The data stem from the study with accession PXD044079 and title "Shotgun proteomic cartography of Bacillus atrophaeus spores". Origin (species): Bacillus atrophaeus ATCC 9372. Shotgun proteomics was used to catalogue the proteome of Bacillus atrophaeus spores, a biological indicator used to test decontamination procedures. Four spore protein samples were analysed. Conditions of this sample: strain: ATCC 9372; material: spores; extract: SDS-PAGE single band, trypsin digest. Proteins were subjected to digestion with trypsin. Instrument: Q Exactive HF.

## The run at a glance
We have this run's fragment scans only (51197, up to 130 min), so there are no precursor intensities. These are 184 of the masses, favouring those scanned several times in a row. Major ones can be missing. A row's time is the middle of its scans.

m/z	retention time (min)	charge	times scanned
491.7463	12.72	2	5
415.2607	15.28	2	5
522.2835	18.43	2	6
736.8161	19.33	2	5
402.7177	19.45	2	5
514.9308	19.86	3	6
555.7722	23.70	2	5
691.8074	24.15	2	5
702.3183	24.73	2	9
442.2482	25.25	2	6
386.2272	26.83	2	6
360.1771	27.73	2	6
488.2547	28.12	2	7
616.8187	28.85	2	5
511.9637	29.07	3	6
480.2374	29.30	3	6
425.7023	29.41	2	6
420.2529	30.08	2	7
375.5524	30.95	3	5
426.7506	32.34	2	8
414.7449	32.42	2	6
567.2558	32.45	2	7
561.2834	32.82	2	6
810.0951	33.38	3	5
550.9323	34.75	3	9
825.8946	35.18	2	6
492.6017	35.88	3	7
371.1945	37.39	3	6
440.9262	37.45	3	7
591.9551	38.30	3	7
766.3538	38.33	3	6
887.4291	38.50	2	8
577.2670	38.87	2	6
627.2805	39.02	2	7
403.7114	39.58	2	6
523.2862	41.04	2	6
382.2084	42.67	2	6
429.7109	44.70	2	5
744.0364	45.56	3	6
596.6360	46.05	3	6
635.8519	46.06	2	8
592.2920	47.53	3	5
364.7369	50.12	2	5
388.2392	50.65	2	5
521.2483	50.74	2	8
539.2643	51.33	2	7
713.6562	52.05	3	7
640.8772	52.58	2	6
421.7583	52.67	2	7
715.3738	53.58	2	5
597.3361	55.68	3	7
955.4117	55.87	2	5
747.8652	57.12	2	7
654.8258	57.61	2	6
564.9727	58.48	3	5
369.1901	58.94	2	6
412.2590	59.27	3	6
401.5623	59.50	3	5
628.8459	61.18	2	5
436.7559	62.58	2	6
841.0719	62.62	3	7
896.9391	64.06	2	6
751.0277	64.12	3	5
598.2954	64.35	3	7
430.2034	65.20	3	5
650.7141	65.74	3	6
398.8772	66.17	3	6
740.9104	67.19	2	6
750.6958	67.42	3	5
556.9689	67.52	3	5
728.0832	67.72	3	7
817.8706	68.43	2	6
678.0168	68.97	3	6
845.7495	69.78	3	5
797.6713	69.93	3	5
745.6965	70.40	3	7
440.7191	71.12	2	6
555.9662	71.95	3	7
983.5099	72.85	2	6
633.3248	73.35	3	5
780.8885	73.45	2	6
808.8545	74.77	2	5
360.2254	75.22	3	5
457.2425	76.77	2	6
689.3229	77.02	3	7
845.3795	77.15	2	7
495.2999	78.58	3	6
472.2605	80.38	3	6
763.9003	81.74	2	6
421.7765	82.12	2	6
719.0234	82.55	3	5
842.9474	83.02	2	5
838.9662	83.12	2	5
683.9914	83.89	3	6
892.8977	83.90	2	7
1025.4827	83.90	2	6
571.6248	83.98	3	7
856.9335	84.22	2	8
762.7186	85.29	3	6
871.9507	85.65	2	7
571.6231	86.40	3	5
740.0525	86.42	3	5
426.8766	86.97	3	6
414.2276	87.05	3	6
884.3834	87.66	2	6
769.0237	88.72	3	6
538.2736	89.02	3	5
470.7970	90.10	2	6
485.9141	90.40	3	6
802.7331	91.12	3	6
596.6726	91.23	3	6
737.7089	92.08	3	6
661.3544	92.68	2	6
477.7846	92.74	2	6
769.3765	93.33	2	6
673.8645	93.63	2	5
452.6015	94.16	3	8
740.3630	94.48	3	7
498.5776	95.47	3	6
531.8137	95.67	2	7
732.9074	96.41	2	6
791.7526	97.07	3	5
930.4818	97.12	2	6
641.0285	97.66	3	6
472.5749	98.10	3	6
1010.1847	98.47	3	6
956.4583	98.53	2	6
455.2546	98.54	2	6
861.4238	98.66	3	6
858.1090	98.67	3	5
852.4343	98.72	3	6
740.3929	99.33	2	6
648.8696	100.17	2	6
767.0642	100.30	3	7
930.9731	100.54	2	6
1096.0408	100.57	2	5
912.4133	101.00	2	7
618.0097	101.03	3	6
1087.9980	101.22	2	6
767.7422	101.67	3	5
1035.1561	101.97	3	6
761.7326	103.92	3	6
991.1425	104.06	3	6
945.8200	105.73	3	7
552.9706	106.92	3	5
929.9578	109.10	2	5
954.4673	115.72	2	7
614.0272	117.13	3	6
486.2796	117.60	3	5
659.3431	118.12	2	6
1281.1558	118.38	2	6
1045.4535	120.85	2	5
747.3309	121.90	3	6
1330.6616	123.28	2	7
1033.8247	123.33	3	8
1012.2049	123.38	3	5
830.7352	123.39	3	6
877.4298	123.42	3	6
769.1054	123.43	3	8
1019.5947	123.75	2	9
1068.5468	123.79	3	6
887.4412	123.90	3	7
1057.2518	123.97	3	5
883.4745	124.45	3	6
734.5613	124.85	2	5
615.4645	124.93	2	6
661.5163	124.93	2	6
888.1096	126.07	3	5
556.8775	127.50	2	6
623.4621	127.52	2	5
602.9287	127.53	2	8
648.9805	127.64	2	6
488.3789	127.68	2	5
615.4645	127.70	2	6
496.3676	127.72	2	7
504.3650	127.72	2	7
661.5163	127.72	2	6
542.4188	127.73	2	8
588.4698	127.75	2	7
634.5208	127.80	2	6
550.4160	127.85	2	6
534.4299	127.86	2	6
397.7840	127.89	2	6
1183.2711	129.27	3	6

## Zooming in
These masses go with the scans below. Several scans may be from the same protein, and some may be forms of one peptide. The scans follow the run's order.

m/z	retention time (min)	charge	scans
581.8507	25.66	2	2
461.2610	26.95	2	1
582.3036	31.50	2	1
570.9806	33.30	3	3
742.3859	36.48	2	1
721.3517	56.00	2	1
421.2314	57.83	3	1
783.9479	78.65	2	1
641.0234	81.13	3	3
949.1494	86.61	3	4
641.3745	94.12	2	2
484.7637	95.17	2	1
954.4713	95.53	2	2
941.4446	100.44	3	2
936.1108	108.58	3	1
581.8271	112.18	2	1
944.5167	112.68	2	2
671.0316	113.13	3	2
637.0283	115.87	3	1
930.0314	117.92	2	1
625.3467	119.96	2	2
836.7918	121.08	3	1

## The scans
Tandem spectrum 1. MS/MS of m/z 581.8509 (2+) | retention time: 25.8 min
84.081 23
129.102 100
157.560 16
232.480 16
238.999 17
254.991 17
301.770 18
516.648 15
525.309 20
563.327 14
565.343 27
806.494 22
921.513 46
Best hit: LKDIQPHAIK - 0.90
Source protein: Pit accessory protein (BATR1942_04100, A0ABM5LV50)
Fragment ions:
84.08	imm(K-NH3)
129.10	y1-H2O
525.31	y9^2
565.34	y5
806.49	y7
921.51	y8

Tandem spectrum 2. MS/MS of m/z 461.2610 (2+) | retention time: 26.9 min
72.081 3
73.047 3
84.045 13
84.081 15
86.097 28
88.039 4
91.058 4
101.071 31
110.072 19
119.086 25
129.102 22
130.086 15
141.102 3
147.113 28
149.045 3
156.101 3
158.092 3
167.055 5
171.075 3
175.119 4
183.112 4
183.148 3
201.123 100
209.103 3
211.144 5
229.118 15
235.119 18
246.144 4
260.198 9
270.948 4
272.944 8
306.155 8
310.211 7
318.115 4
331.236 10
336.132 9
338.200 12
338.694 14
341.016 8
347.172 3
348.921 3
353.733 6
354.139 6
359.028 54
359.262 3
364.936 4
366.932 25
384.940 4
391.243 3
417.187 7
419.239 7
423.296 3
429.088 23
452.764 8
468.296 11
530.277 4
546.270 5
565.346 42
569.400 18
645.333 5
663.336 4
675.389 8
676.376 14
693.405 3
Best hit: DIQPHAIK - 0.99
Source protein: Pit accessory protein (BATR1942_04100, A0ABM5LV50)
Fragment ions:
84.05	imm(Q-NH3)
84.08	imm(K-NH3)
86.10	imm(L/I)
88.04	a1
101.07	imm(Q)
110.07	imm(H)
129.10	y1-H2O
130.09	y1-NH3
147.11	y1
201.12	a2
209.10	int. HA
229.12	b2
235.12	int. PH
260.20	y2
306.16	int. PHA
331.24	y3
338.69	y6-NH3^2
419.24	int. PHAI
468.30	y4
565.35	y5
676.38	y6-NH3
693.41	y6

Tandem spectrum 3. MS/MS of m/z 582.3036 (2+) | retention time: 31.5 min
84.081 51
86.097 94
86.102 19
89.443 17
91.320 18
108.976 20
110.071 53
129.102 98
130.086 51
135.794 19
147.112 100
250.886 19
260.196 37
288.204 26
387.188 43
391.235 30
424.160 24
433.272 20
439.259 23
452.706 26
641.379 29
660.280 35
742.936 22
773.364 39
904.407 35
Best hit: GDNHVHIMIK - 0.99
Source protein: Pit accessory protein (BATR1942_04100, A0ABM5LV50)
Fragment ions:
84.08	imm(K-NH3)
86.10	imm(L/I)
110.07	imm(H)
129.10	y1-H2O
130.09	y1-NH3
147.11	y1
260.20	y2
387.19	b7^2
391.24	y3
424.16	b4
439.26	y7^2
452.71	b8^2
641.38	y5
660.28	b6
773.36	b7
904.41	b8

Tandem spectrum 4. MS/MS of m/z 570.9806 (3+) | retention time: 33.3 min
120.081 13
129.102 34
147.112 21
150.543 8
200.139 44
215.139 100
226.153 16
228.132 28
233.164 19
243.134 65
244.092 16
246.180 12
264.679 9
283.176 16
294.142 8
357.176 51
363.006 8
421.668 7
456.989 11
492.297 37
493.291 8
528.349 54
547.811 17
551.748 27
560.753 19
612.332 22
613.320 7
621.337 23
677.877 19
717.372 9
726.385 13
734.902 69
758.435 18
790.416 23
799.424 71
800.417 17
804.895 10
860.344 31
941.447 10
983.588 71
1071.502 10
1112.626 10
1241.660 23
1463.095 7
Best hit: IENIEEPKTEPGKVK - 0.99
Source protein: Acetoin reductase/2,3-butanediol dehydrogenase (BATR1942_00630, A0ABM5LTJ7)
Fragment ions:
129.10	y1-H2O
147.11	y1
200.14	int. NI-CO
215.14	a2
226.15	int. PK
228.13	int. NI
243.13	b2
244.09	int. EN
246.18	y2
264.68	y5^2
283.18	int. PGK
357.18	b3
492.30	y9^2
528.35	y5
547.81	y10-H2O^2
612.33	y11-H2O^2
621.34	y11^2
677.88	y12^2
726.39	y13-NH3^2
734.90	y13^2
758.44	y7
790.42	y14-H2O^2
799.42	y14^2
983.59	y9
1112.63	y10
1241.66	y11

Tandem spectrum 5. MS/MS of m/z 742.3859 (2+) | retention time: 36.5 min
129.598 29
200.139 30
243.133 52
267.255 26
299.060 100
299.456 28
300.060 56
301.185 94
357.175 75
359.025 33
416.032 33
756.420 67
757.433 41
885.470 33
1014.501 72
Compared with scan 4, the neutral mass is about 227.16 Da lighter. The peaks in common include scan 4's b2 and b3. Moved by the same mass: that scan's y5 to 301.19 (y3 here), y9 to 756.42 (y7 here), y10 to 885.47 (y8 here), y11 to 1014.50 (y9 here).
Best hit: IENIEEPKTEPGK - 0.99
Source protein: Acetoin reductase/2,3-butanediol dehydrogenase (BATR1942_00630, A0ABM5LTJ7)
Fragment ions:
243.13	b2
301.19	y3
357.18	b3
756.42	y7
885.47	y8
1014.50	y9

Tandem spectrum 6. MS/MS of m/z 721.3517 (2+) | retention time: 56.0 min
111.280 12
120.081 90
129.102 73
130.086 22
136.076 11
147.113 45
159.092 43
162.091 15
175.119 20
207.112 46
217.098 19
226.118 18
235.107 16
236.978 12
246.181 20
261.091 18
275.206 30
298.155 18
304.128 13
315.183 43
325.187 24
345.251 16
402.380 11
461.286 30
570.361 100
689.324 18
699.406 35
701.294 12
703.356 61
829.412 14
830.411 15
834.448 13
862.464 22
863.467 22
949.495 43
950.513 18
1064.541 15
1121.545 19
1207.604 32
Best hit: FSSGNSYEPQVVK - 0.99
Source protein: serine-type D-Ala-D-Ala carboxypeptidase (BATR1942_04755, A0ABM5LVW7)
Fragment ions:
120.08	imm(F)
129.10	y1-H2O
130.09	y1-NH3
136.08	imm(Y)
147.11	y1
207.11	a2
217.10	b2-H2O
226.12	int. PQ
235.11	b2
246.18	y2
304.13	b3-H2O
325.19	int. PQV
345.25	y3
570.36	y5
699.41	y6
862.46	y7
863.47	y7 isotope
949.50	y8
1207.60	y11

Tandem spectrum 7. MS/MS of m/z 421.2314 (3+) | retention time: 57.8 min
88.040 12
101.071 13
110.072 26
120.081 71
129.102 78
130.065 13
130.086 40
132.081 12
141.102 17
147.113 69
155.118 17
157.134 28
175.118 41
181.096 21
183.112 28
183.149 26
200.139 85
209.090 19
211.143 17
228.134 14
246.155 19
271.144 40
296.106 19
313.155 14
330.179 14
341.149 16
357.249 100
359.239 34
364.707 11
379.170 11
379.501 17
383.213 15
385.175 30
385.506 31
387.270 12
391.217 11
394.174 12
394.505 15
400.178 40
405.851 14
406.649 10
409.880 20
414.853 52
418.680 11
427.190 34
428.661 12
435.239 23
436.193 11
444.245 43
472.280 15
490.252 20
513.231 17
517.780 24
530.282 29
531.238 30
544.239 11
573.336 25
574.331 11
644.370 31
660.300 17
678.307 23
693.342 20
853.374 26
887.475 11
Best hit: NLFGTEKDPIK - 0.99
Source protein: Pit accessory protein (BATR1942_04100, A0ABM5LV50)
Fragment ions:
88.04	imm(D)
120.08	imm(F)
129.10	y1-H2O
130.09	y1-NH3
147.11	y1
200.14	a2
228.13	b2
357.25	y3
435.24	y8-H2O^2
444.25	y8^2
472.28	y4
517.78	y9^2
887.48	y8

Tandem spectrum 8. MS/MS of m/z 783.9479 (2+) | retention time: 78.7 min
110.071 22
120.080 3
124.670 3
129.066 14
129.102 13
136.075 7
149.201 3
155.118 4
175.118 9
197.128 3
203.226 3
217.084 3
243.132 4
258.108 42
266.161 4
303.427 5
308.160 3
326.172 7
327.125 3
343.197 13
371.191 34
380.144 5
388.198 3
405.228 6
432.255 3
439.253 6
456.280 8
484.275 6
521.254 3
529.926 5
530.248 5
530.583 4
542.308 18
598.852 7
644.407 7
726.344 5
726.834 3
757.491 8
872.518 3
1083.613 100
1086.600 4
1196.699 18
Best hit: GAEILPNDIVIKER - 0.99
Source protein: Acetoin reductase/2,3-butanediol dehydrogenase (BATR1942_00630, A0ABM5LTJ7)
Fragment ions:
129.07	b2
175.12	y1
243.13	int. EI
258.11	b3
343.20	a4
371.19	b4
432.26	y3
456.28	a5
484.28	b5
542.31	y9^2
598.85	y10^2
644.41	y5
757.49	y6
872.52	y7
1083.61	y9
1196.70	y10

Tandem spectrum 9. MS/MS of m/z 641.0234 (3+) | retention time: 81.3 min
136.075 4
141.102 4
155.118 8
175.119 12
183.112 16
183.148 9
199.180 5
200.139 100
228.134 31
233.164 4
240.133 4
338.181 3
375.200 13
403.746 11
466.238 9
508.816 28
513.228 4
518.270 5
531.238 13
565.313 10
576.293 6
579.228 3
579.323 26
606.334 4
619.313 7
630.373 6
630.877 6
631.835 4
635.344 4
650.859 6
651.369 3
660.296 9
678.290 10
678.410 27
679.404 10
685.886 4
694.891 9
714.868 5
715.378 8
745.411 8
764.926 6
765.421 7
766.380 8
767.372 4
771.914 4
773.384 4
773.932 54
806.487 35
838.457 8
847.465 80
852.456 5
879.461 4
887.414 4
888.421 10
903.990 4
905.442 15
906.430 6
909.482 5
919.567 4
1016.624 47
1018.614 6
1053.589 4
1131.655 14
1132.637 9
Relative to scan 7, the neutral mass is about 659.38 Da heavier. Recurring here: that scan's b2. Shifted by that mass, divided by the ion's charge: that scan's y1 to 806.49 (y6 here), y3 to 1016.62 (y8 here), y4 to 1131.66 (y9 here), y8^2 to 773.93 (y13^2 here), y9^2 to 847.47 (y14^2 here).
Best hit: NLFGTEKDPIKVIQYR - 0.99
Source protein: Pit accessory protein (BATR1942_04100, A0ABM5LV50)
Fragment ions:
136.08	imm(Y)
175.12	y1
200.14	a2
228.13	b2
338.18	y2
375.20	b3
403.75	y6^2
466.24	y3
508.82	y8^2
565.31	y14^3
579.32	y4
630.37	y10^2
630.88	y10^2 isotope
635.34	p-NH3^3
685.89	y11-H2O^2
694.89	y11^2
745.41	y12^2
764.93	y13-H2O^2
765.42	y13-NH3^2
773.38	b7-NH3
773.93	y13^2
806.49	y6
838.46	y14-H2O^2
847.47	y14^2
887.41	b8-H2O
905.44	b8
919.57	y7
1016.62	y8
1131.66	y9
Apparently also in the isolation window: AKEEKVPFIIFTASGGAR/3 at m/z 641.02, with y6 518.27, y7 619.31, y8 766.38, y9 879.46

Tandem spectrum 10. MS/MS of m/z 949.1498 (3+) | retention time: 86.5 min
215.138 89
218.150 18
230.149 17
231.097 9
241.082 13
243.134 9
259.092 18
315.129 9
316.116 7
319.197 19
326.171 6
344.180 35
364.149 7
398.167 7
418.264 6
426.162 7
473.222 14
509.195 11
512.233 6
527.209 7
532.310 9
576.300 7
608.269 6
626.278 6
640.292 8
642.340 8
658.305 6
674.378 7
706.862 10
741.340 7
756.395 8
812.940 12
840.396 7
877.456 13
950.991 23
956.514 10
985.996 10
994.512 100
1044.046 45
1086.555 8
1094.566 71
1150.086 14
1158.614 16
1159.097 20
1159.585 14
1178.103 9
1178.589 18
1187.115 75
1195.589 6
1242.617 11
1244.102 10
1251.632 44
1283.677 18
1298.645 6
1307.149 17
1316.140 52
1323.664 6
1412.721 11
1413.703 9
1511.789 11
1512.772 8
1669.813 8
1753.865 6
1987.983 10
Best hit: TLEEGQTVSFEIVEGNRGPQAANVTKA - 0.99
Source protein: CspB (BATR1942_02145, A0ABN3Z6G6)
Fragment ions:
215.14	b2
218.15	y2
230.15	int. TK
231.10	int. EE-CO
241.08	int. EE-H2O
243.13	int. LE
259.09	int. EE
315.13	int. EGQ
319.20	y3
326.17	b3-H2O
344.18	b3
364.15	int. SFE
418.26	y4
473.22	b4
512.23	b5-H2O
532.31	y5
640.29	b6-H2O
642.34	y13^2
658.31	b6
674.38	y7
706.86	y14^2
741.34	b7-H2O
756.40	y15^2
812.94	y16^2
840.40	b8-H2O
877.46	y17^2
950.99	y18^2
956.51	y10
986.00	y19-NH3^2
994.51	y19^2
1044.05	y20^2
1094.57	y21^2
1150.09	y22-NH3^2
1158.61	y22^2
1178.10	y23-H2O^2
1178.59	y23-NH3^2
1187.12	y23^2
1242.62	y24-H2O^2
1251.63	y24^2
1283.68	y13
1307.15	y25-H2O^2
1316.14	y25^2
1412.72	y14
1511.79	y15

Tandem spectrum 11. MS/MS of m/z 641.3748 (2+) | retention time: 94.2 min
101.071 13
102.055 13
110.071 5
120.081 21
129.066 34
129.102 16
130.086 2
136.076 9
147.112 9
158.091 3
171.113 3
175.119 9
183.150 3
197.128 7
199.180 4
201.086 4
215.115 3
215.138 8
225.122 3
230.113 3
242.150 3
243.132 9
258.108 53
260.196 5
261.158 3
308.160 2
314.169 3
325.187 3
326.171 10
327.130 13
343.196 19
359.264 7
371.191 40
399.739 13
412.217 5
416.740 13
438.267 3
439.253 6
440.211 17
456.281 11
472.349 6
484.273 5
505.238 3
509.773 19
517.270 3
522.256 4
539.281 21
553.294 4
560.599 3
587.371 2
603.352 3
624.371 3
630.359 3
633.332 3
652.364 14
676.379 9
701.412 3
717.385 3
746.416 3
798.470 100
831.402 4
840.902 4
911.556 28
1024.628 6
Against scan 8, the neutral mass is about 285.15 Da lighter. Shared peaks include scan 8's b2, b3, b4 and b5. Shifted by that mass: that scan's y3 to 147.11 (y1 here), y5 to 359.26 (y3 here), y6 to 472.35 (y4 here), y7 to 587.37 (y5 here), y9 to 798.47 (y7 here).
Best hit: GAEILPNDIVIK - 0.99
Source protein: Acetoin reductase/2,3-butanediol dehydrogenase (BATR1942_00630, A0ABM5LTJ7)
Fragment ions:
101.07	a2
102.06	imm(E)
129.07	b2
129.10	y1-H2O
130.09	y1-NH3
147.11	y1
201.09	int. AE
215.14	int. EI-CO
225.12	int. EI-H2O
230.11	a3
243.13	int. EI
258.11	b3
260.20	y2
314.17	int. AEI
325.19	int. LPN
327.13	int. PND
343.20	a4
359.26	y3
371.19	b4
399.74	y7^2
438.27	int. ILPN
440.21	int. LPND
456.28	y8^2
472.35	y4
484.27	b5
539.28	int. PNDIV
587.37	y5
652.36	int. PNDIVI
701.41	y6
798.47	y7
911.56	y8
1024.63	y9

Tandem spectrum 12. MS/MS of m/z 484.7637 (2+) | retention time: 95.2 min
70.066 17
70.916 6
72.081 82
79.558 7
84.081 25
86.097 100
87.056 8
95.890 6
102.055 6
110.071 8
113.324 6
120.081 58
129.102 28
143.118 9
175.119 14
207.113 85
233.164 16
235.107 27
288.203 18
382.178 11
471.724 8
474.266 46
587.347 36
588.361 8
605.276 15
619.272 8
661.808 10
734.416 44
Best hit: SFFIGELR - 0.99
Source protein: Integral inner membrane protein (BATR1942_14470, A0ABM5M0P7)
Fragment ions:
86.10	imm(L/I)
102.06	imm(E)
120.08	imm(F)
175.12	y1
207.11	a2
235.11	b2
288.20	y2
382.18	b3
474.27	y4
587.35	y5
734.42	y6

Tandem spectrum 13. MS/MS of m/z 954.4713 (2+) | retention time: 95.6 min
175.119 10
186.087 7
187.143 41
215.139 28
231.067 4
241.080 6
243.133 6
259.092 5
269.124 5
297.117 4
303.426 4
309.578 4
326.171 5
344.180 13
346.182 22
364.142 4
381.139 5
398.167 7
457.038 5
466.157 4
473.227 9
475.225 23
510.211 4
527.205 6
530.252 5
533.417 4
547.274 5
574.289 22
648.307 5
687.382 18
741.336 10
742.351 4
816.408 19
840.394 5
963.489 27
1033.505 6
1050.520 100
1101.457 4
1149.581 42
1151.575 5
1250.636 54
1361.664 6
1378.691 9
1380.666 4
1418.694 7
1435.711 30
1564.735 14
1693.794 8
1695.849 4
Compared with scan 10, this peptide measures about 937.50 Da lighter. The peaks in common include that scan's b2, b3 and b4. Shifted by that mass: that scan's y13 to 346.18 (y3 here), y14 to 475.23 (y4 here), y15 to 574.29 (y5 here).
Best hit: TLEEGQTVSFEIVEGNR - 0.99
Source protein: CspB (BATR1942_02145, A0ABN3Z6G6)
Fragment ions:
175.12	y1
186.09	int. GQ
187.14	a2
215.14	b2
241.08	int. EE-H2O
243.13	int. LE
259.09	int. EE
326.17	b3-H2O
344.18	b3
346.18	y3
473.23	b4
475.23	y4
530.25	b5
574.29	y5
687.38	y6
741.34	b7-H2O
816.41	y7
840.39	b8-H2O
963.49	y8
1033.51	y9-NH3
1050.52	y9
1149.58	y10
1250.64	y11
1361.66	y12-NH3
1378.69	y12
1418.69	y13-NH3
1435.71	y13
1564.74	y14
1693.79	y15

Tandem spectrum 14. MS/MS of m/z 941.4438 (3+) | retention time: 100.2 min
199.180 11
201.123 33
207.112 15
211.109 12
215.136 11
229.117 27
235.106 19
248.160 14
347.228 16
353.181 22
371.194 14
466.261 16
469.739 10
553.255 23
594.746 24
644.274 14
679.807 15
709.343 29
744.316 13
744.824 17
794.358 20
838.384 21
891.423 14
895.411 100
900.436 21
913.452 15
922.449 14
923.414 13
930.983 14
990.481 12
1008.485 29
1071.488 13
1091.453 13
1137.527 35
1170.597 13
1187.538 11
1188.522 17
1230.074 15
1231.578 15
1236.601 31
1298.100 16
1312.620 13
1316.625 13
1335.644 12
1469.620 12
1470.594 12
Best hit: EVAPVTM[Oxidation]GHEFSGEVVEIGEGVENYK - 0.90
Source protein: Acetoin reductase/2,3-butanediol dehydrogenase (BATR1942_00630, A0ABM5LTJ7)
Fragment ions:
201.12	a2
207.11	int. FS-CO
211.11	b2-H2O
229.12	b2
235.11	int. FS
553.26	y4
679.81	b13^2
709.34	y6
744.32	b14^2
744.82	b14^2 isotope
838.38	y7
895.41	y8
990.48	y9-H2O
1008.49	y9
1137.53	y10
1236.60	y11
1335.64	y12
1469.62	b14-H2O

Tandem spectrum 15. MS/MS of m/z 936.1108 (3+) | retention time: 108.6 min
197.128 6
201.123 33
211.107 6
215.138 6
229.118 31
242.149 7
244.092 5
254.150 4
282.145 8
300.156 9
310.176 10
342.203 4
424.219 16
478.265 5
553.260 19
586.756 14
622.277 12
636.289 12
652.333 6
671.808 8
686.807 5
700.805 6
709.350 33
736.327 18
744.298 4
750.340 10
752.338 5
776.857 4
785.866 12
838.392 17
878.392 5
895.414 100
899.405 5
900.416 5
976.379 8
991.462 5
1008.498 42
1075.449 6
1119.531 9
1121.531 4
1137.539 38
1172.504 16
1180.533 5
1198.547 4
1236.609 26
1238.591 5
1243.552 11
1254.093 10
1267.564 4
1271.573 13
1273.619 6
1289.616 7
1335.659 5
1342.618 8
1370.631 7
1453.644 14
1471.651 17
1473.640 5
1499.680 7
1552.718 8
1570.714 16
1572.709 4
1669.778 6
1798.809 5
Relative to scan 14, the neutral mass is about 16.00 Da lighter. Shared peaks include scan 14's b2, y4, y6, y7, y8, y9, y10 and y11. Moved by the same mass, divided by the ion's charge: scan 14's b13^2 to 671.81, b14^2 to 736.33.
Best hit: EVAPVTMGHEFSGEVVEIGEGVENYK - 0.99
Source protein: Acetoin reductase/2,3-butanediol dehydrogenase (BATR1942_00630, A0ABM5LTJ7)
Fragment ions:
197.13	int. PV
201.12	a2
211.11	b2-H2O
229.12	b2
244.09	int. EN
282.15	b3-H2O
300.16	b3
310.18	y2
342.20	int. VEI
424.22	y3
478.27	b5-H2O
553.26	y4
652.33	y5
671.81	b13^2
709.35	y6
736.33	b14^2
776.86	b15-H2O^2
785.87	b15^2
838.39	y7
878.39	y8-NH3
895.41	y8
991.46	y9-NH3
1008.50	y9
1119.53	y10-H2O
1137.54	y10
1180.53	b11-H2O
1198.55	b11
1236.61	y11
1254.09	y23^2
1267.56	b12-H2O
1289.62	y24^2
1342.62	b13
1453.64	b14-H2O
1471.65	b14
1552.72	b15-H2O
1570.71	b15
1669.78	b16

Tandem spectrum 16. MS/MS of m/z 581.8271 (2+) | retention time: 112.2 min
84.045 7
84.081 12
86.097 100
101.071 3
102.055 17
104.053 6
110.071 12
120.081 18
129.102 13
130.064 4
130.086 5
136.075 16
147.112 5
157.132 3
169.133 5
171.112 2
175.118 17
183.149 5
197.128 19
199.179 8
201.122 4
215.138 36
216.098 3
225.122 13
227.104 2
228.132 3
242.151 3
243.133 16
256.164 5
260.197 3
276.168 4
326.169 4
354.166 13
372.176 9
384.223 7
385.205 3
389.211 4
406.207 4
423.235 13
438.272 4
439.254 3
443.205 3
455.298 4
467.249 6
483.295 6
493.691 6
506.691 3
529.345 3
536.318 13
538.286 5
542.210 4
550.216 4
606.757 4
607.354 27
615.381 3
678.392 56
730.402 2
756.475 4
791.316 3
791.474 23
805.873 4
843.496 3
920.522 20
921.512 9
Best hit: ELEIAAIFTR - 0.99
Source protein: serine-type D-Ala-D-Ala carboxypeptidase (BATR1942_04755, A0ABM5LVW7)
Fragment ions:
84.05	imm(E-H2O)
86.10	imm(L/I)
102.06	a1
120.08	imm(F)
175.12	y1
215.14	a2
225.12	b2-H2O
243.13	b2
256.16	int. IAA
276.17	y2
354.17	b3-H2O
372.18	b3
385.21	int. EIAA
406.21	y3-NH3
423.24	y3
467.25	b4-H2O
536.32	y4
538.29	b5-H2O
607.35	y5
678.39	y6
791.47	y7
920.52	y8

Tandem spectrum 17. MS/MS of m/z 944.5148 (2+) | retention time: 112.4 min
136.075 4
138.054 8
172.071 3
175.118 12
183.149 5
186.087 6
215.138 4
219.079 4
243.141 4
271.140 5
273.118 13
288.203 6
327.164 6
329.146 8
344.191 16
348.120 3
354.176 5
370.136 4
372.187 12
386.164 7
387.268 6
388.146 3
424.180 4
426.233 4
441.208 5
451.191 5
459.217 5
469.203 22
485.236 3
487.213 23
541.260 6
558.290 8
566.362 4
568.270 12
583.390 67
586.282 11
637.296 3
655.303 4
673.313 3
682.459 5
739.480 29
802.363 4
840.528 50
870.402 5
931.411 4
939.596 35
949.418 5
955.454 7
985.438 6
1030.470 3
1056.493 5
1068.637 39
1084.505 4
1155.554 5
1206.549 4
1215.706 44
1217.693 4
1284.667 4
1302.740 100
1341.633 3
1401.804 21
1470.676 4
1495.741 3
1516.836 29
Best hit: TGGGVDVSFEVTGVPVVLR - 0.99
Source protein: Acetoin reductase/2,3-butanediol dehydrogenase (BATR1942_00630, A0ABM5LTJ7)
Fragment ions:
172.07	int. GGG
175.12	y1
271.14	int. GGGV
273.12	b4
288.20	y2
329.15	int. GGVD
344.19	a5
354.18	b5-H2O
372.19	b5
387.27	y3
459.22	a6
469.20	b6-H2O
487.21	b6
558.29	a7
566.36	y5-NH3
568.27	b7-H2O
583.39	y5
586.28	b7
655.30	b8-H2O
673.31	b8
682.46	y6
739.48	y7
802.36	b9-H2O
840.53	y8
931.41	b10-H2O
939.60	y9
949.42	b10
1068.64	y10
1206.55	b13
1215.71	y11
1302.74	y12
1401.80	y13
1516.84	y14

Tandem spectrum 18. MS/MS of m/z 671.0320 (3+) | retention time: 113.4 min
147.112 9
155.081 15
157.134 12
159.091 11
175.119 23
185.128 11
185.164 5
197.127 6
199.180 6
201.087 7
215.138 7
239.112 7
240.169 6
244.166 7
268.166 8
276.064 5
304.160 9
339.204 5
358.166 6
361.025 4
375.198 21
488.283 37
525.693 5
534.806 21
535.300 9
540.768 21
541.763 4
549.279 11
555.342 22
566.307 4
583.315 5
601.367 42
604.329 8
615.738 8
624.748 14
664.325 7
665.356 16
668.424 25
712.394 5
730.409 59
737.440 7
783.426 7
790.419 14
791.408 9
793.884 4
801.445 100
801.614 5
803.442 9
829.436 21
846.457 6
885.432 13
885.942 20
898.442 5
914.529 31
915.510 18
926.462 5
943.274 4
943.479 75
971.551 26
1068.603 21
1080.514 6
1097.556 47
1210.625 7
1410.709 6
Best hit: RWLVLC[Carbamidomethyl]N[Deamidated]PGLAEIIAER - 0.98
Source protein: Glycogen phosphorylase, muscle form (PYGM, P00489, Oryctolagus cuniculus), a common contaminant
Fragment ions:
155.08	int. PG
157.13	int. LA-CO
159.09	imm(W)
175.12	y1
185.13	int. LA
201.09	int. AE
268.17	int. PGL
276.06	int. C[Carbamidomethyl]N[Deamidated]
304.16	y2
339.20	int. PGLA
375.20	y3
488.28	y4
534.81	y10^2
540.77	b9-NH3^2
549.28	b9^2
555.34	b4
583.32	y11-H2O^2
601.37	y5
665.36	p-NH3^3
668.42	b5
712.39	y6-H2O
730.41	y6
801.45	y7
914.53	y8
926.46	b7-NH3
943.48	b7
971.55	y9
1068.60	y10
1097.56	b9
1410.71	b12

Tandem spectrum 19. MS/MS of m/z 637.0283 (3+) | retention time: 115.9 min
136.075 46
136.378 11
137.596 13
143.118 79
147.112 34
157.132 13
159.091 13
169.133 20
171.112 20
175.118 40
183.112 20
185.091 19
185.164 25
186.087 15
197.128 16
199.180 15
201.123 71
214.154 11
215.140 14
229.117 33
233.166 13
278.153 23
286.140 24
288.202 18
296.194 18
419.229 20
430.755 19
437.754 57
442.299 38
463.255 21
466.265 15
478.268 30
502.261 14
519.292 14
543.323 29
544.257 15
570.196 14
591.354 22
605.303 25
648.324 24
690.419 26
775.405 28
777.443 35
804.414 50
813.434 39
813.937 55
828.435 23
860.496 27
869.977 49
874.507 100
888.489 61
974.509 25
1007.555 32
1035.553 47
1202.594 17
Best hit: GIIGYRDIFPSVLSLMK - 0.99
Source protein: Acetoin reductase/2,3-butanediol dehydrogenase (BATR1942_00630, A0ABM5LTJ7)
Fragment ions:
136.08	imm(Y)
143.12	a2
147.11	y1
171.11	b2
183.11	int. LS-H2O
185.09	int. PS
201.12	int. LS
229.12	int. DI
278.15	y2
437.75	y8^2
478.27	y4
591.35	y5
690.42	y6
775.41	b7
777.44	y7
813.43	y14^2
813.94	y14^2 isotope
860.50	a8
869.98	y15^2
874.51	y8
888.49	b8
1007.56	a9
1035.55	b9

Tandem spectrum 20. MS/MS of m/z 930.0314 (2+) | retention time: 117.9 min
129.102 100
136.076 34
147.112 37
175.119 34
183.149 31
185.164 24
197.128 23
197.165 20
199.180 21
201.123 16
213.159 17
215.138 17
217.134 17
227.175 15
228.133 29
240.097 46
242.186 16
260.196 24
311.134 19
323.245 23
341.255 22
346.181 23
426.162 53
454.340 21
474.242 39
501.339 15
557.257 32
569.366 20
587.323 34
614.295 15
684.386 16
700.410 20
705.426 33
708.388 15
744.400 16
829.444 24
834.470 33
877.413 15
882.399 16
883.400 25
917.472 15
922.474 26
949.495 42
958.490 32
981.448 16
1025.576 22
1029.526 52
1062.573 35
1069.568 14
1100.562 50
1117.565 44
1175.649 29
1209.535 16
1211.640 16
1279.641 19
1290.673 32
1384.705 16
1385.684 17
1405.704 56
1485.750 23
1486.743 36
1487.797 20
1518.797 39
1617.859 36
Best hit: KIVLDDLIDEGFGALIK - 0.99
Source protein: Acetoin reductase/2,3-butanediol dehydrogenase (BATR1942_00630, A0ABM5LTJ7)
Fragment ions:
129.10	y1-H2O
147.11	y1
242.19	b2
260.20	y2
323.25	b3-H2O
341.26	b3
454.34	b4
501.34	y5
569.37	b5
684.39	b6
705.43	y7
708.39	b13^2
834.47	y8
949.50	y9
1025.58	b9
1062.57	y10
1175.65	y11
1211.64	b11
1290.67	y12
1405.70	y13
1518.80	y14
1617.86	y15

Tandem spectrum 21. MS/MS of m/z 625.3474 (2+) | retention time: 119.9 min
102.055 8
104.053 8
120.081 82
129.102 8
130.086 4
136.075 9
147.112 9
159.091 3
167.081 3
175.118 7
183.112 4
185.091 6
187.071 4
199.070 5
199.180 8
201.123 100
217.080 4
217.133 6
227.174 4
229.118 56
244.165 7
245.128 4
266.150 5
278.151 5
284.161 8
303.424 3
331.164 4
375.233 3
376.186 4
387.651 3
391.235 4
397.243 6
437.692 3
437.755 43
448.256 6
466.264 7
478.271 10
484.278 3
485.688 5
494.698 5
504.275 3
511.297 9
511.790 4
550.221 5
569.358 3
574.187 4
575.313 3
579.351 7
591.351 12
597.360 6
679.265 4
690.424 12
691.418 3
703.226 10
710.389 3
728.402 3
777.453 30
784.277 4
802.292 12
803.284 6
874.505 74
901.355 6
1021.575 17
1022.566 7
Relative to scan 19, the neutral mass is about 659.38 Da lighter. Recurring here: that scan's y1, y2, y4, y5, y6, y7, y8 and y8^2.
Best hit: DIFPSVLSLMK - 0.99
Source protein: Acetoin reductase/2,3-butanediol dehydrogenase (BATR1942_00630, A0ABM5LTJ7)
Fragment ions:
104.05	imm(M)
120.08	imm(F)
129.10	y1-H2O
130.09	y1-NH3
147.11	y1
167.08	int. PS-H2O
185.09	int. PS
201.12	a2
217.13	int. FP-CO
229.12	b2
245.13	int. FP
266.15	int. PSV-H2O
278.15	y2
284.16	int. PSV
376.19	b3
391.24	y3
397.24	int. PSVL
437.76	y8^2
478.27	y4
484.28	int. PSVLS
511.30	y9^2
591.35	y5
597.36	int. PSVLSL
690.42	y6
777.45	y7
874.51	y8
1021.58	y9

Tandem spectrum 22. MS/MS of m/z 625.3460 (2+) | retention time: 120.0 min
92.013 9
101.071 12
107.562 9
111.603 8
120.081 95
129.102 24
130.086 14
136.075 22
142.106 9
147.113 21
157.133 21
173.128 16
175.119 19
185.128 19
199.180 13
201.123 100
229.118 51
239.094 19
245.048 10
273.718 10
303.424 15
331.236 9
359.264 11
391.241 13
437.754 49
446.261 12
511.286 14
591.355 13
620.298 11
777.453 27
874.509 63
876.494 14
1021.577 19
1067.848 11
The same precursor as scan 21 and at about the same time. Shared peaks include scan 21's y1, y3, y5, y7, y8, y8^2, y9 and y9^2.
Best hit: DIFPSVLSLMK - 0.99
Source protein: Acetoin reductase/2,3-butanediol dehydrogenase (BATR1942_00630, A0ABM5LTJ7)
Fragment ions:
120.08	imm(F)
129.10	y1-H2O
130.09	y1-NH3
147.11	y1
201.12	a2
229.12	b2
391.24	y3
437.75	y8^2
511.29	y9^2
591.36	y5
777.45	y7
874.51	y8
1021.58	y9

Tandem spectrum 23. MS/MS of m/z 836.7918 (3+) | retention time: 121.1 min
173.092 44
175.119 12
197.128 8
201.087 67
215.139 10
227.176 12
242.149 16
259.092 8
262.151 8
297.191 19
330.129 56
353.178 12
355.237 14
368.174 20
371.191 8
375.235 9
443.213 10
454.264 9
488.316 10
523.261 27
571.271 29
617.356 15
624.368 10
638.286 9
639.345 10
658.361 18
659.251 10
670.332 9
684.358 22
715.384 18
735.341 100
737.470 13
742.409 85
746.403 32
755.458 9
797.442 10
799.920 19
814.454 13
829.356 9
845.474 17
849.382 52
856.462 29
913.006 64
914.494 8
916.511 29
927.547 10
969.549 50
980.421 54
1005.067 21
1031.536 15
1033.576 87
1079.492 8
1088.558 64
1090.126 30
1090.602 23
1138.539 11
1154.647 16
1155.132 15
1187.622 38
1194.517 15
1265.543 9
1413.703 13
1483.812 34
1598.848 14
Best hit: AEELGAIIIDPAKVGDAVEEIISR - 0.99
Source protein: Acetoin reductase/2,3-butanediol dehydrogenase (BATR1942_00630, A0ABM5LTJ7)
Fragment ions:
173.09	a2
175.12	y1
201.09	b2
227.18	int. II
242.15	int. LGA
259.09	int. EE
262.15	y2
297.19	int. PAK
330.13	b3
371.19	int. ELGA
375.24	y3
443.21	b4
488.32	y4
571.27	b6
617.36	y5
658.36	y12^2
684.36	b7
742.41	y14^2
746.40	y6
797.44	b8
799.92	y15^2
845.47	y7
856.46	y16^2
913.01	y17^2
916.51	y8
969.55	y18^2
1005.07	y19^2
1031.54	y9
1033.58	y20^2
1088.56	y10
1090.13	y21^2
1154.65	y22^2
1187.62	y11
1483.81	y14
1598.85	y15

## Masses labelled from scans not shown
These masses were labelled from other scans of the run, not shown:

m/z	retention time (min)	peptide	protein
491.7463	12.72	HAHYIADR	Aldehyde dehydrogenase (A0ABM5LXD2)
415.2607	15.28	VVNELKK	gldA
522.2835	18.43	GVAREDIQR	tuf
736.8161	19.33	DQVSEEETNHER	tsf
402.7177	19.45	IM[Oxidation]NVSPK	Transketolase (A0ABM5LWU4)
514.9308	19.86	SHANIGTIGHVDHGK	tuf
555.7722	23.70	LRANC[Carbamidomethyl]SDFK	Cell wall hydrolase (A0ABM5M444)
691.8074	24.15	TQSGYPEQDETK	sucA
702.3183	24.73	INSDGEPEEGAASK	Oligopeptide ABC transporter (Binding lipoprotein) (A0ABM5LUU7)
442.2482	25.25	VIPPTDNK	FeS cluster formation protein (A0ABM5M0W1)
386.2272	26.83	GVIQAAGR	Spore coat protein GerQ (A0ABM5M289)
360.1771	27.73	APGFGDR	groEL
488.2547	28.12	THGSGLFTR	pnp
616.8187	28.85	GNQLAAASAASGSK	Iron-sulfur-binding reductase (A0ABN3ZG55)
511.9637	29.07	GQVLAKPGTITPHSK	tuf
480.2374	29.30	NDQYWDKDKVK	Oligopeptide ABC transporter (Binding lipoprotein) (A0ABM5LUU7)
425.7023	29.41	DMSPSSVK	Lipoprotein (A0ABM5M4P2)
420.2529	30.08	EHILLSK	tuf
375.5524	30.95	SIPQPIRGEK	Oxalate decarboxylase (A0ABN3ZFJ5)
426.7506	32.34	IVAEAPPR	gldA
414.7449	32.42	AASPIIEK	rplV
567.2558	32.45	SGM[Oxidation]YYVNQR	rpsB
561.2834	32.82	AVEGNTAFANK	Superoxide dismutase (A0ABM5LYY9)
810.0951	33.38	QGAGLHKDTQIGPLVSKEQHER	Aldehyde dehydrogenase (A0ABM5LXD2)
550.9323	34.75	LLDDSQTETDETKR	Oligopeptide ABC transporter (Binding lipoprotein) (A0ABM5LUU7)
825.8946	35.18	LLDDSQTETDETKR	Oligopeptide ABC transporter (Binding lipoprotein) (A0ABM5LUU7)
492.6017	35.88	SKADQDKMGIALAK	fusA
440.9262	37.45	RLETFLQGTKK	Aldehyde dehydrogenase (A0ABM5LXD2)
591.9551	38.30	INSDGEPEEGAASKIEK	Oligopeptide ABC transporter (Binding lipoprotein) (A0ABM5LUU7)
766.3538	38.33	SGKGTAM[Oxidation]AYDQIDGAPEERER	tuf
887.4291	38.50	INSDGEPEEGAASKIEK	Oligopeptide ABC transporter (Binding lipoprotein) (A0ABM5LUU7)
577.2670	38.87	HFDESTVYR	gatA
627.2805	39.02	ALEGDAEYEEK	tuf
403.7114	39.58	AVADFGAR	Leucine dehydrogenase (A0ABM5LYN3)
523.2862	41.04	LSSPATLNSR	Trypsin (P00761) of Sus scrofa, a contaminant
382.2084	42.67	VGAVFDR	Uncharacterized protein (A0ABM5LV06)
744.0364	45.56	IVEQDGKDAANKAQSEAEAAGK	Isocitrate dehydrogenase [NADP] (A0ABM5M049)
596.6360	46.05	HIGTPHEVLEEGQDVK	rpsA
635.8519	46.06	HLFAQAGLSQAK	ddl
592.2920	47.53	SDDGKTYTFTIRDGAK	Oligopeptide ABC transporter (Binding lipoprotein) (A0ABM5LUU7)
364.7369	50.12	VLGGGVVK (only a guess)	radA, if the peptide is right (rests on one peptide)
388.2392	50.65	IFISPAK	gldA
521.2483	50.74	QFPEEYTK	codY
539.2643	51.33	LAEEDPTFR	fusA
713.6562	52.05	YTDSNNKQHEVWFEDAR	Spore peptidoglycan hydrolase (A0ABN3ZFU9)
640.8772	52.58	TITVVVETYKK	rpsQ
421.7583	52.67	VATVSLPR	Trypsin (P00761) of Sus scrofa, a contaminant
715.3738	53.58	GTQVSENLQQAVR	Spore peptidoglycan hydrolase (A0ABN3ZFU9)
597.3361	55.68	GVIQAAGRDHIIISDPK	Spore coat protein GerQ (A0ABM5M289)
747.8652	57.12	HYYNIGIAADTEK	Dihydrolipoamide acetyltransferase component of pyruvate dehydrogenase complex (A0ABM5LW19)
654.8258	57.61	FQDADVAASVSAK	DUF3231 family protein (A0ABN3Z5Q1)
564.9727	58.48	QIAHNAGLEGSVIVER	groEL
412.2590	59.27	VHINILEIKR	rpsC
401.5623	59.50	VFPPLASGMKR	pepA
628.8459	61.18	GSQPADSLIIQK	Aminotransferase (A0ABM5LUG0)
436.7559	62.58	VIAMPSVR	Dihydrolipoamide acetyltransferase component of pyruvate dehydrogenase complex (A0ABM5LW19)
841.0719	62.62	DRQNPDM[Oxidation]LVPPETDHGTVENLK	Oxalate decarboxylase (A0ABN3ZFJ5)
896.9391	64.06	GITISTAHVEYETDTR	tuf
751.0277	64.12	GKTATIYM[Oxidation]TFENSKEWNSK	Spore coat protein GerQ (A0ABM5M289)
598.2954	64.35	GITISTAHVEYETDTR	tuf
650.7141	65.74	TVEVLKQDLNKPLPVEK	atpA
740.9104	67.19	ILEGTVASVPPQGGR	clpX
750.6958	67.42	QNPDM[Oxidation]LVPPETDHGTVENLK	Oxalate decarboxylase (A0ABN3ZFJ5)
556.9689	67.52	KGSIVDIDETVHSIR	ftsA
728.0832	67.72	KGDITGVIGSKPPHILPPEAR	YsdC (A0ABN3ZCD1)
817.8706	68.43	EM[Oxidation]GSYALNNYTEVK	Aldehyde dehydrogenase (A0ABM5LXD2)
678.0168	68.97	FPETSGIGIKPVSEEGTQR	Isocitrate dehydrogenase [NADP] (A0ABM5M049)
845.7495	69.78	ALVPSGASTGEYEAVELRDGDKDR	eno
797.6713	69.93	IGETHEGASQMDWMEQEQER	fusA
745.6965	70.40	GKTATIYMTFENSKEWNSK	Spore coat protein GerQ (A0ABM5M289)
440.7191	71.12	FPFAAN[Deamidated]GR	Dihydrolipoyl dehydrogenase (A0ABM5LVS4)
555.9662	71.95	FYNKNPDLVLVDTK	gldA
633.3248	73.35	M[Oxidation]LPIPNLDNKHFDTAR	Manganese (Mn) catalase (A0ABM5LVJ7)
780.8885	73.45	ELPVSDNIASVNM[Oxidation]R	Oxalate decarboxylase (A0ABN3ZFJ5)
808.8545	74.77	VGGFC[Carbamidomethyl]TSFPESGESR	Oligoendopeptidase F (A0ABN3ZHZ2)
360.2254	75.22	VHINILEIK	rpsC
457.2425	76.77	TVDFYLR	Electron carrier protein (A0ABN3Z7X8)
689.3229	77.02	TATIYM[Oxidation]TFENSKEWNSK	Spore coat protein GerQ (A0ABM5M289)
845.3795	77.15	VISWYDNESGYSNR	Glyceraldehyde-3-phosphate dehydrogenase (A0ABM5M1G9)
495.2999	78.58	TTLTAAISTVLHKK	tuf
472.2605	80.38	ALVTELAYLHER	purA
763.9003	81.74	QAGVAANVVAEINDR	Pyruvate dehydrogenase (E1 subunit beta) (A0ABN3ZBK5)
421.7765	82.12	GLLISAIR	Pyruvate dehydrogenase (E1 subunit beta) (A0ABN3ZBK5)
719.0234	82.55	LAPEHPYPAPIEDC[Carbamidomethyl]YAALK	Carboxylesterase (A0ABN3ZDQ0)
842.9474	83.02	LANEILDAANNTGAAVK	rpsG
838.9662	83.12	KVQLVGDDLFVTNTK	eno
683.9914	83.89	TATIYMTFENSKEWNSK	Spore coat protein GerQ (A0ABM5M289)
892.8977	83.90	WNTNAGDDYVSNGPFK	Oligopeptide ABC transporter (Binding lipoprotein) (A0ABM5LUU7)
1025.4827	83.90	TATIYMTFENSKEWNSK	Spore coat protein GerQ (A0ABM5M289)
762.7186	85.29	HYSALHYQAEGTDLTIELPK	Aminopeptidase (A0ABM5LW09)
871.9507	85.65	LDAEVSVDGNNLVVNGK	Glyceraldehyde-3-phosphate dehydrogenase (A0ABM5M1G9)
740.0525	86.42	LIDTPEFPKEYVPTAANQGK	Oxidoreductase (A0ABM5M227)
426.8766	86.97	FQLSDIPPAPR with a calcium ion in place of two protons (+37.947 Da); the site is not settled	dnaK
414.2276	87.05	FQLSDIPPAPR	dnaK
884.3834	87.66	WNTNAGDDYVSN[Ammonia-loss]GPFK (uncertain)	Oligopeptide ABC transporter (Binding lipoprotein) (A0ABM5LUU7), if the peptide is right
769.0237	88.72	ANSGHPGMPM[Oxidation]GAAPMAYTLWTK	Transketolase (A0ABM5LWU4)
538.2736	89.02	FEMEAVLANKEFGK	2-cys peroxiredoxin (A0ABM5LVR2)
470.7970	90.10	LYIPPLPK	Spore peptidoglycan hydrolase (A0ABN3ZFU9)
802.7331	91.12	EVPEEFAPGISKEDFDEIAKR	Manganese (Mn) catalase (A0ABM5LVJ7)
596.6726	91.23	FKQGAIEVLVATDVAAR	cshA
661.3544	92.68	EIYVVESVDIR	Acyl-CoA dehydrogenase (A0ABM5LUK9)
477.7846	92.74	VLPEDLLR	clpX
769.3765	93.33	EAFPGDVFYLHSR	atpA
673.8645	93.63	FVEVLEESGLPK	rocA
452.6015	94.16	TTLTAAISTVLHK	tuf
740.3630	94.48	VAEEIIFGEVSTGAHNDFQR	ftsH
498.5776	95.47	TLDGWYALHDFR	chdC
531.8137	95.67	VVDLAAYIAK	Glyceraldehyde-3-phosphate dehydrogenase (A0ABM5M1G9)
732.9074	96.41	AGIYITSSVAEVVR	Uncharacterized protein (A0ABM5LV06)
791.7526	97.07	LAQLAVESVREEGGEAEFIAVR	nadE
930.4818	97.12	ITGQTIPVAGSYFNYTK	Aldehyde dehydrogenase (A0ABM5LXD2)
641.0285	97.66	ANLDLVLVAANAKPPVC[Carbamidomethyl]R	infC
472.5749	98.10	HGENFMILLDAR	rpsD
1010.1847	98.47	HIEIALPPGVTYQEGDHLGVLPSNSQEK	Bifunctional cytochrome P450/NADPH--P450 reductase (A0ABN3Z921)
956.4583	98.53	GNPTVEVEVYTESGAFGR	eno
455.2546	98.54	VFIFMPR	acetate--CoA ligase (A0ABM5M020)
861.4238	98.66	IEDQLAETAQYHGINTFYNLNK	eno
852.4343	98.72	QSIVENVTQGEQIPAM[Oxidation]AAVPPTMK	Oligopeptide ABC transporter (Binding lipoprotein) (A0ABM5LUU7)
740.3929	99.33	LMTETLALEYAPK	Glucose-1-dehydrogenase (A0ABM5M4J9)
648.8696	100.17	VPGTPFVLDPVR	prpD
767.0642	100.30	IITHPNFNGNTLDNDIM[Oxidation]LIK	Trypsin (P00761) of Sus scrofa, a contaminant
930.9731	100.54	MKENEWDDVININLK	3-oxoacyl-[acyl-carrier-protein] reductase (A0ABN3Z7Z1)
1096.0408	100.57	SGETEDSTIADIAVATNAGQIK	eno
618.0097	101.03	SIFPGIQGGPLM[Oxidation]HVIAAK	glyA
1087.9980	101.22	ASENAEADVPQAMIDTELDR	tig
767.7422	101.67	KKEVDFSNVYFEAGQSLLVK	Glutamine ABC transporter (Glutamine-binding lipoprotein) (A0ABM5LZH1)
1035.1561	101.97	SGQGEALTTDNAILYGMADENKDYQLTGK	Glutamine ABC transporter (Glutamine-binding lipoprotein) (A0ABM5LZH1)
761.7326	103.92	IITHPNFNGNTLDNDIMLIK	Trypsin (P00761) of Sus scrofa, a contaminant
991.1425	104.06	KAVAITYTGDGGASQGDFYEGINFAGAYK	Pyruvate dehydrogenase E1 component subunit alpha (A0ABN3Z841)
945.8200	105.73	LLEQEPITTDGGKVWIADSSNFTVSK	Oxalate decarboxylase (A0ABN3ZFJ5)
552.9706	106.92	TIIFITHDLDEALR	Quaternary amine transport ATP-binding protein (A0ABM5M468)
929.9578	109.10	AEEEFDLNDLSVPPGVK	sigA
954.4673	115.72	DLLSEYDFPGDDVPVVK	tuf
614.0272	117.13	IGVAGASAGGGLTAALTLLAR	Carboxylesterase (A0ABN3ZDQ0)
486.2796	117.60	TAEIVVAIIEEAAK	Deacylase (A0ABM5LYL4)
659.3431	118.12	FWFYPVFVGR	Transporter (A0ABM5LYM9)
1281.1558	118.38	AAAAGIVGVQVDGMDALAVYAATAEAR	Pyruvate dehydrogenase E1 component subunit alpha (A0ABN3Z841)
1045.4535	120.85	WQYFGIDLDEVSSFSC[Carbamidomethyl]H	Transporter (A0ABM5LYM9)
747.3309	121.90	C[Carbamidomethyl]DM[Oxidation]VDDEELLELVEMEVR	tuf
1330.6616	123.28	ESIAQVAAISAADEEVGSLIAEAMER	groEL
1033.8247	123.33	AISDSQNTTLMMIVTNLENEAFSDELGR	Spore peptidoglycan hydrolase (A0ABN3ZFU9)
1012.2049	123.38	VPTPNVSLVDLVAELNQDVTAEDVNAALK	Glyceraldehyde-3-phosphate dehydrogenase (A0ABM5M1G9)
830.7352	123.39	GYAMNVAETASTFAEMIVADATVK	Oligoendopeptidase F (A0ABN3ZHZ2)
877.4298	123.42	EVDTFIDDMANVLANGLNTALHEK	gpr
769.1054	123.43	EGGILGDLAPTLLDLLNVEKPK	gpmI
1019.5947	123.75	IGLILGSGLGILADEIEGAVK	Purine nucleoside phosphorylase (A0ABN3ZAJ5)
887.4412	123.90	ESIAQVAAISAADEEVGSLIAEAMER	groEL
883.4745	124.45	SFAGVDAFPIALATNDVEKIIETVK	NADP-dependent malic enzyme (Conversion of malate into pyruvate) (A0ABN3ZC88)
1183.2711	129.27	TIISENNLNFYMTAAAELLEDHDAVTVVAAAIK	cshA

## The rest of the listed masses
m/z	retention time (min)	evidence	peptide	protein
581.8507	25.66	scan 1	LKDIQPHAIK	Pit accessory protein (A0ABM5LV50)
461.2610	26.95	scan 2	DIQPHAIK	Pit accessory protein (A0ABM5LV50)
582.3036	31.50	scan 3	GDNHVHIMIK	Pit accessory protein (A0ABM5LV50)
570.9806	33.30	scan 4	IENIEEPKTEPGKVK	Acetoin reductase/2,3-butanediol dehydrogenase (A0ABM5LTJ7)
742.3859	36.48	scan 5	IENIEEPKTEPGK	Acetoin reductase/2,3-butanediol dehydrogenase (A0ABM5LTJ7)
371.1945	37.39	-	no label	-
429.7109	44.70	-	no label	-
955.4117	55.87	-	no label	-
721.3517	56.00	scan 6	FSSGNSYEPQVVK	serine-type D-Ala-D-Ala carboxypeptidase (A0ABM5LVW7)
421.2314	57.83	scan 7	NLFGTEKDPIK	Pit accessory protein (A0ABM5LV50)
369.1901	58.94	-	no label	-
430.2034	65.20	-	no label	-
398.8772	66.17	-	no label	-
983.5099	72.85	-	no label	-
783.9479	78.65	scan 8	GAEILPNDIVIKER	Acetoin reductase/2,3-butanediol dehydrogenase (A0ABM5LTJ7)
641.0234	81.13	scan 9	NLFGTEKDPIKVIQYR	Pit accessory protein (A0ABM5LV50)
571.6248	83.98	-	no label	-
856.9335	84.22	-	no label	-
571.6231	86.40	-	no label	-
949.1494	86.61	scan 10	TLEEGQTVSFEIVEGNRGPQAANVTKA	CspB (A0ABN3Z6G6)
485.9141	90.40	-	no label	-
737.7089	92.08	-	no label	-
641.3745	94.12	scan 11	GAEILPNDIVIK	Acetoin reductase/2,3-butanediol dehydrogenase (A0ABM5LTJ7)
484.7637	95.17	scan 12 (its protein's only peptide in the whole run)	SFFIGELR	Integral inner membrane protein (A0ABM5M0P7) (rests on one peptide)
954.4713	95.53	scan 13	TLEEGQTVSFEIVEGNR	CspB (A0ABN3Z6G6)
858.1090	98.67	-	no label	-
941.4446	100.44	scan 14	EVAPVTM[Oxidation]GHEFSGEVVEIGEGVENYK	Acetoin reductase/2,3-butanediol dehydrogenase (A0ABM5LTJ7)
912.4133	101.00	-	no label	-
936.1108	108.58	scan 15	EVAPVTMGHEFSGEVVEIGEGVENYK	Acetoin reductase/2,3-butanediol dehydrogenase (A0ABM5LTJ7)
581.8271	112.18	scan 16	ELEIAAIFTR	serine-type D-Ala-D-Ala carboxypeptidase (A0ABM5LVW7)
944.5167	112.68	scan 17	TGGGVDVSFEVTGVPVVLR	Acetoin reductase/2,3-butanediol dehydrogenase (A0ABM5LTJ7)
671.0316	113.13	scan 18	RWLVLC[Carbamidomethyl]N[Deamidated]PGLAEIIAER	PYGM of Oryctolagus cuniculus, a contaminant
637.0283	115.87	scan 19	GIIGYRDIFPSVLSLMK	Acetoin reductase/2,3-butanediol dehydrogenase (A0ABM5LTJ7)
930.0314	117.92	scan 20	KIVLDDLIDEGFGALIK	Acetoin reductase/2,3-butanediol dehydrogenase (A0ABM5LTJ7)
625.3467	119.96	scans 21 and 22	DIFPSVLSLMK	Acetoin reductase/2,3-butanediol dehydrogenase (A0ABM5LTJ7)
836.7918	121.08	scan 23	AEELGAIIIDPAKVGDAVEEIISR	Acetoin reductase/2,3-butanediol dehydrogenase (A0ABM5LTJ7)
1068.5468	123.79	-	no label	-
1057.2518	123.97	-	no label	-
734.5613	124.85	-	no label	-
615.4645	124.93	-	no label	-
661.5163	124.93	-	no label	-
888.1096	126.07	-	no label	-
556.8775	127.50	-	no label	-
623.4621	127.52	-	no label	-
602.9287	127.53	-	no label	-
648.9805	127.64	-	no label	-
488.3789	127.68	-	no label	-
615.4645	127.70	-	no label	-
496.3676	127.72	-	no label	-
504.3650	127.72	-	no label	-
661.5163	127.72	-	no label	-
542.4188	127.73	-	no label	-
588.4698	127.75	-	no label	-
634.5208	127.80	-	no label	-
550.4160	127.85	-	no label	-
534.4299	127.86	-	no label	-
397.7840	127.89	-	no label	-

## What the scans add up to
- Scans 1, 2, 3, 7 and 9: 5 peptides of Pit accessory protein (BATR1942_04100, A0ABM5LV50). These scans cover residues 52-61, 135-144 and 162-177 of its 205 residues.
- Scans 4, 5, 8, 11, 14, 15, 17, 19, 20, 21, 22 and 23: 10 peptides of Acetoin reductase/2,3-butanediol dehydrogenase (BATR1942_00630, A0ABM5LTJ7). These scans cover residues 14-28, 62-87, 209-251, 272-285, 289-305 and 318-334 of its 346 residues.
- Scans 6 and 16: 2 peptides of serine-type D-Ala-D-Ala carboxypeptidase (BATR1942_04755, A0ABM5LVW7). These scans cover residues 175-197 of its 706 residues.
- Scans 10 and 13: 2 peptides of CspB (BATR1942_02145, A0ABN3Z6G6). These scans cover residues 40-66 of its 66 residues.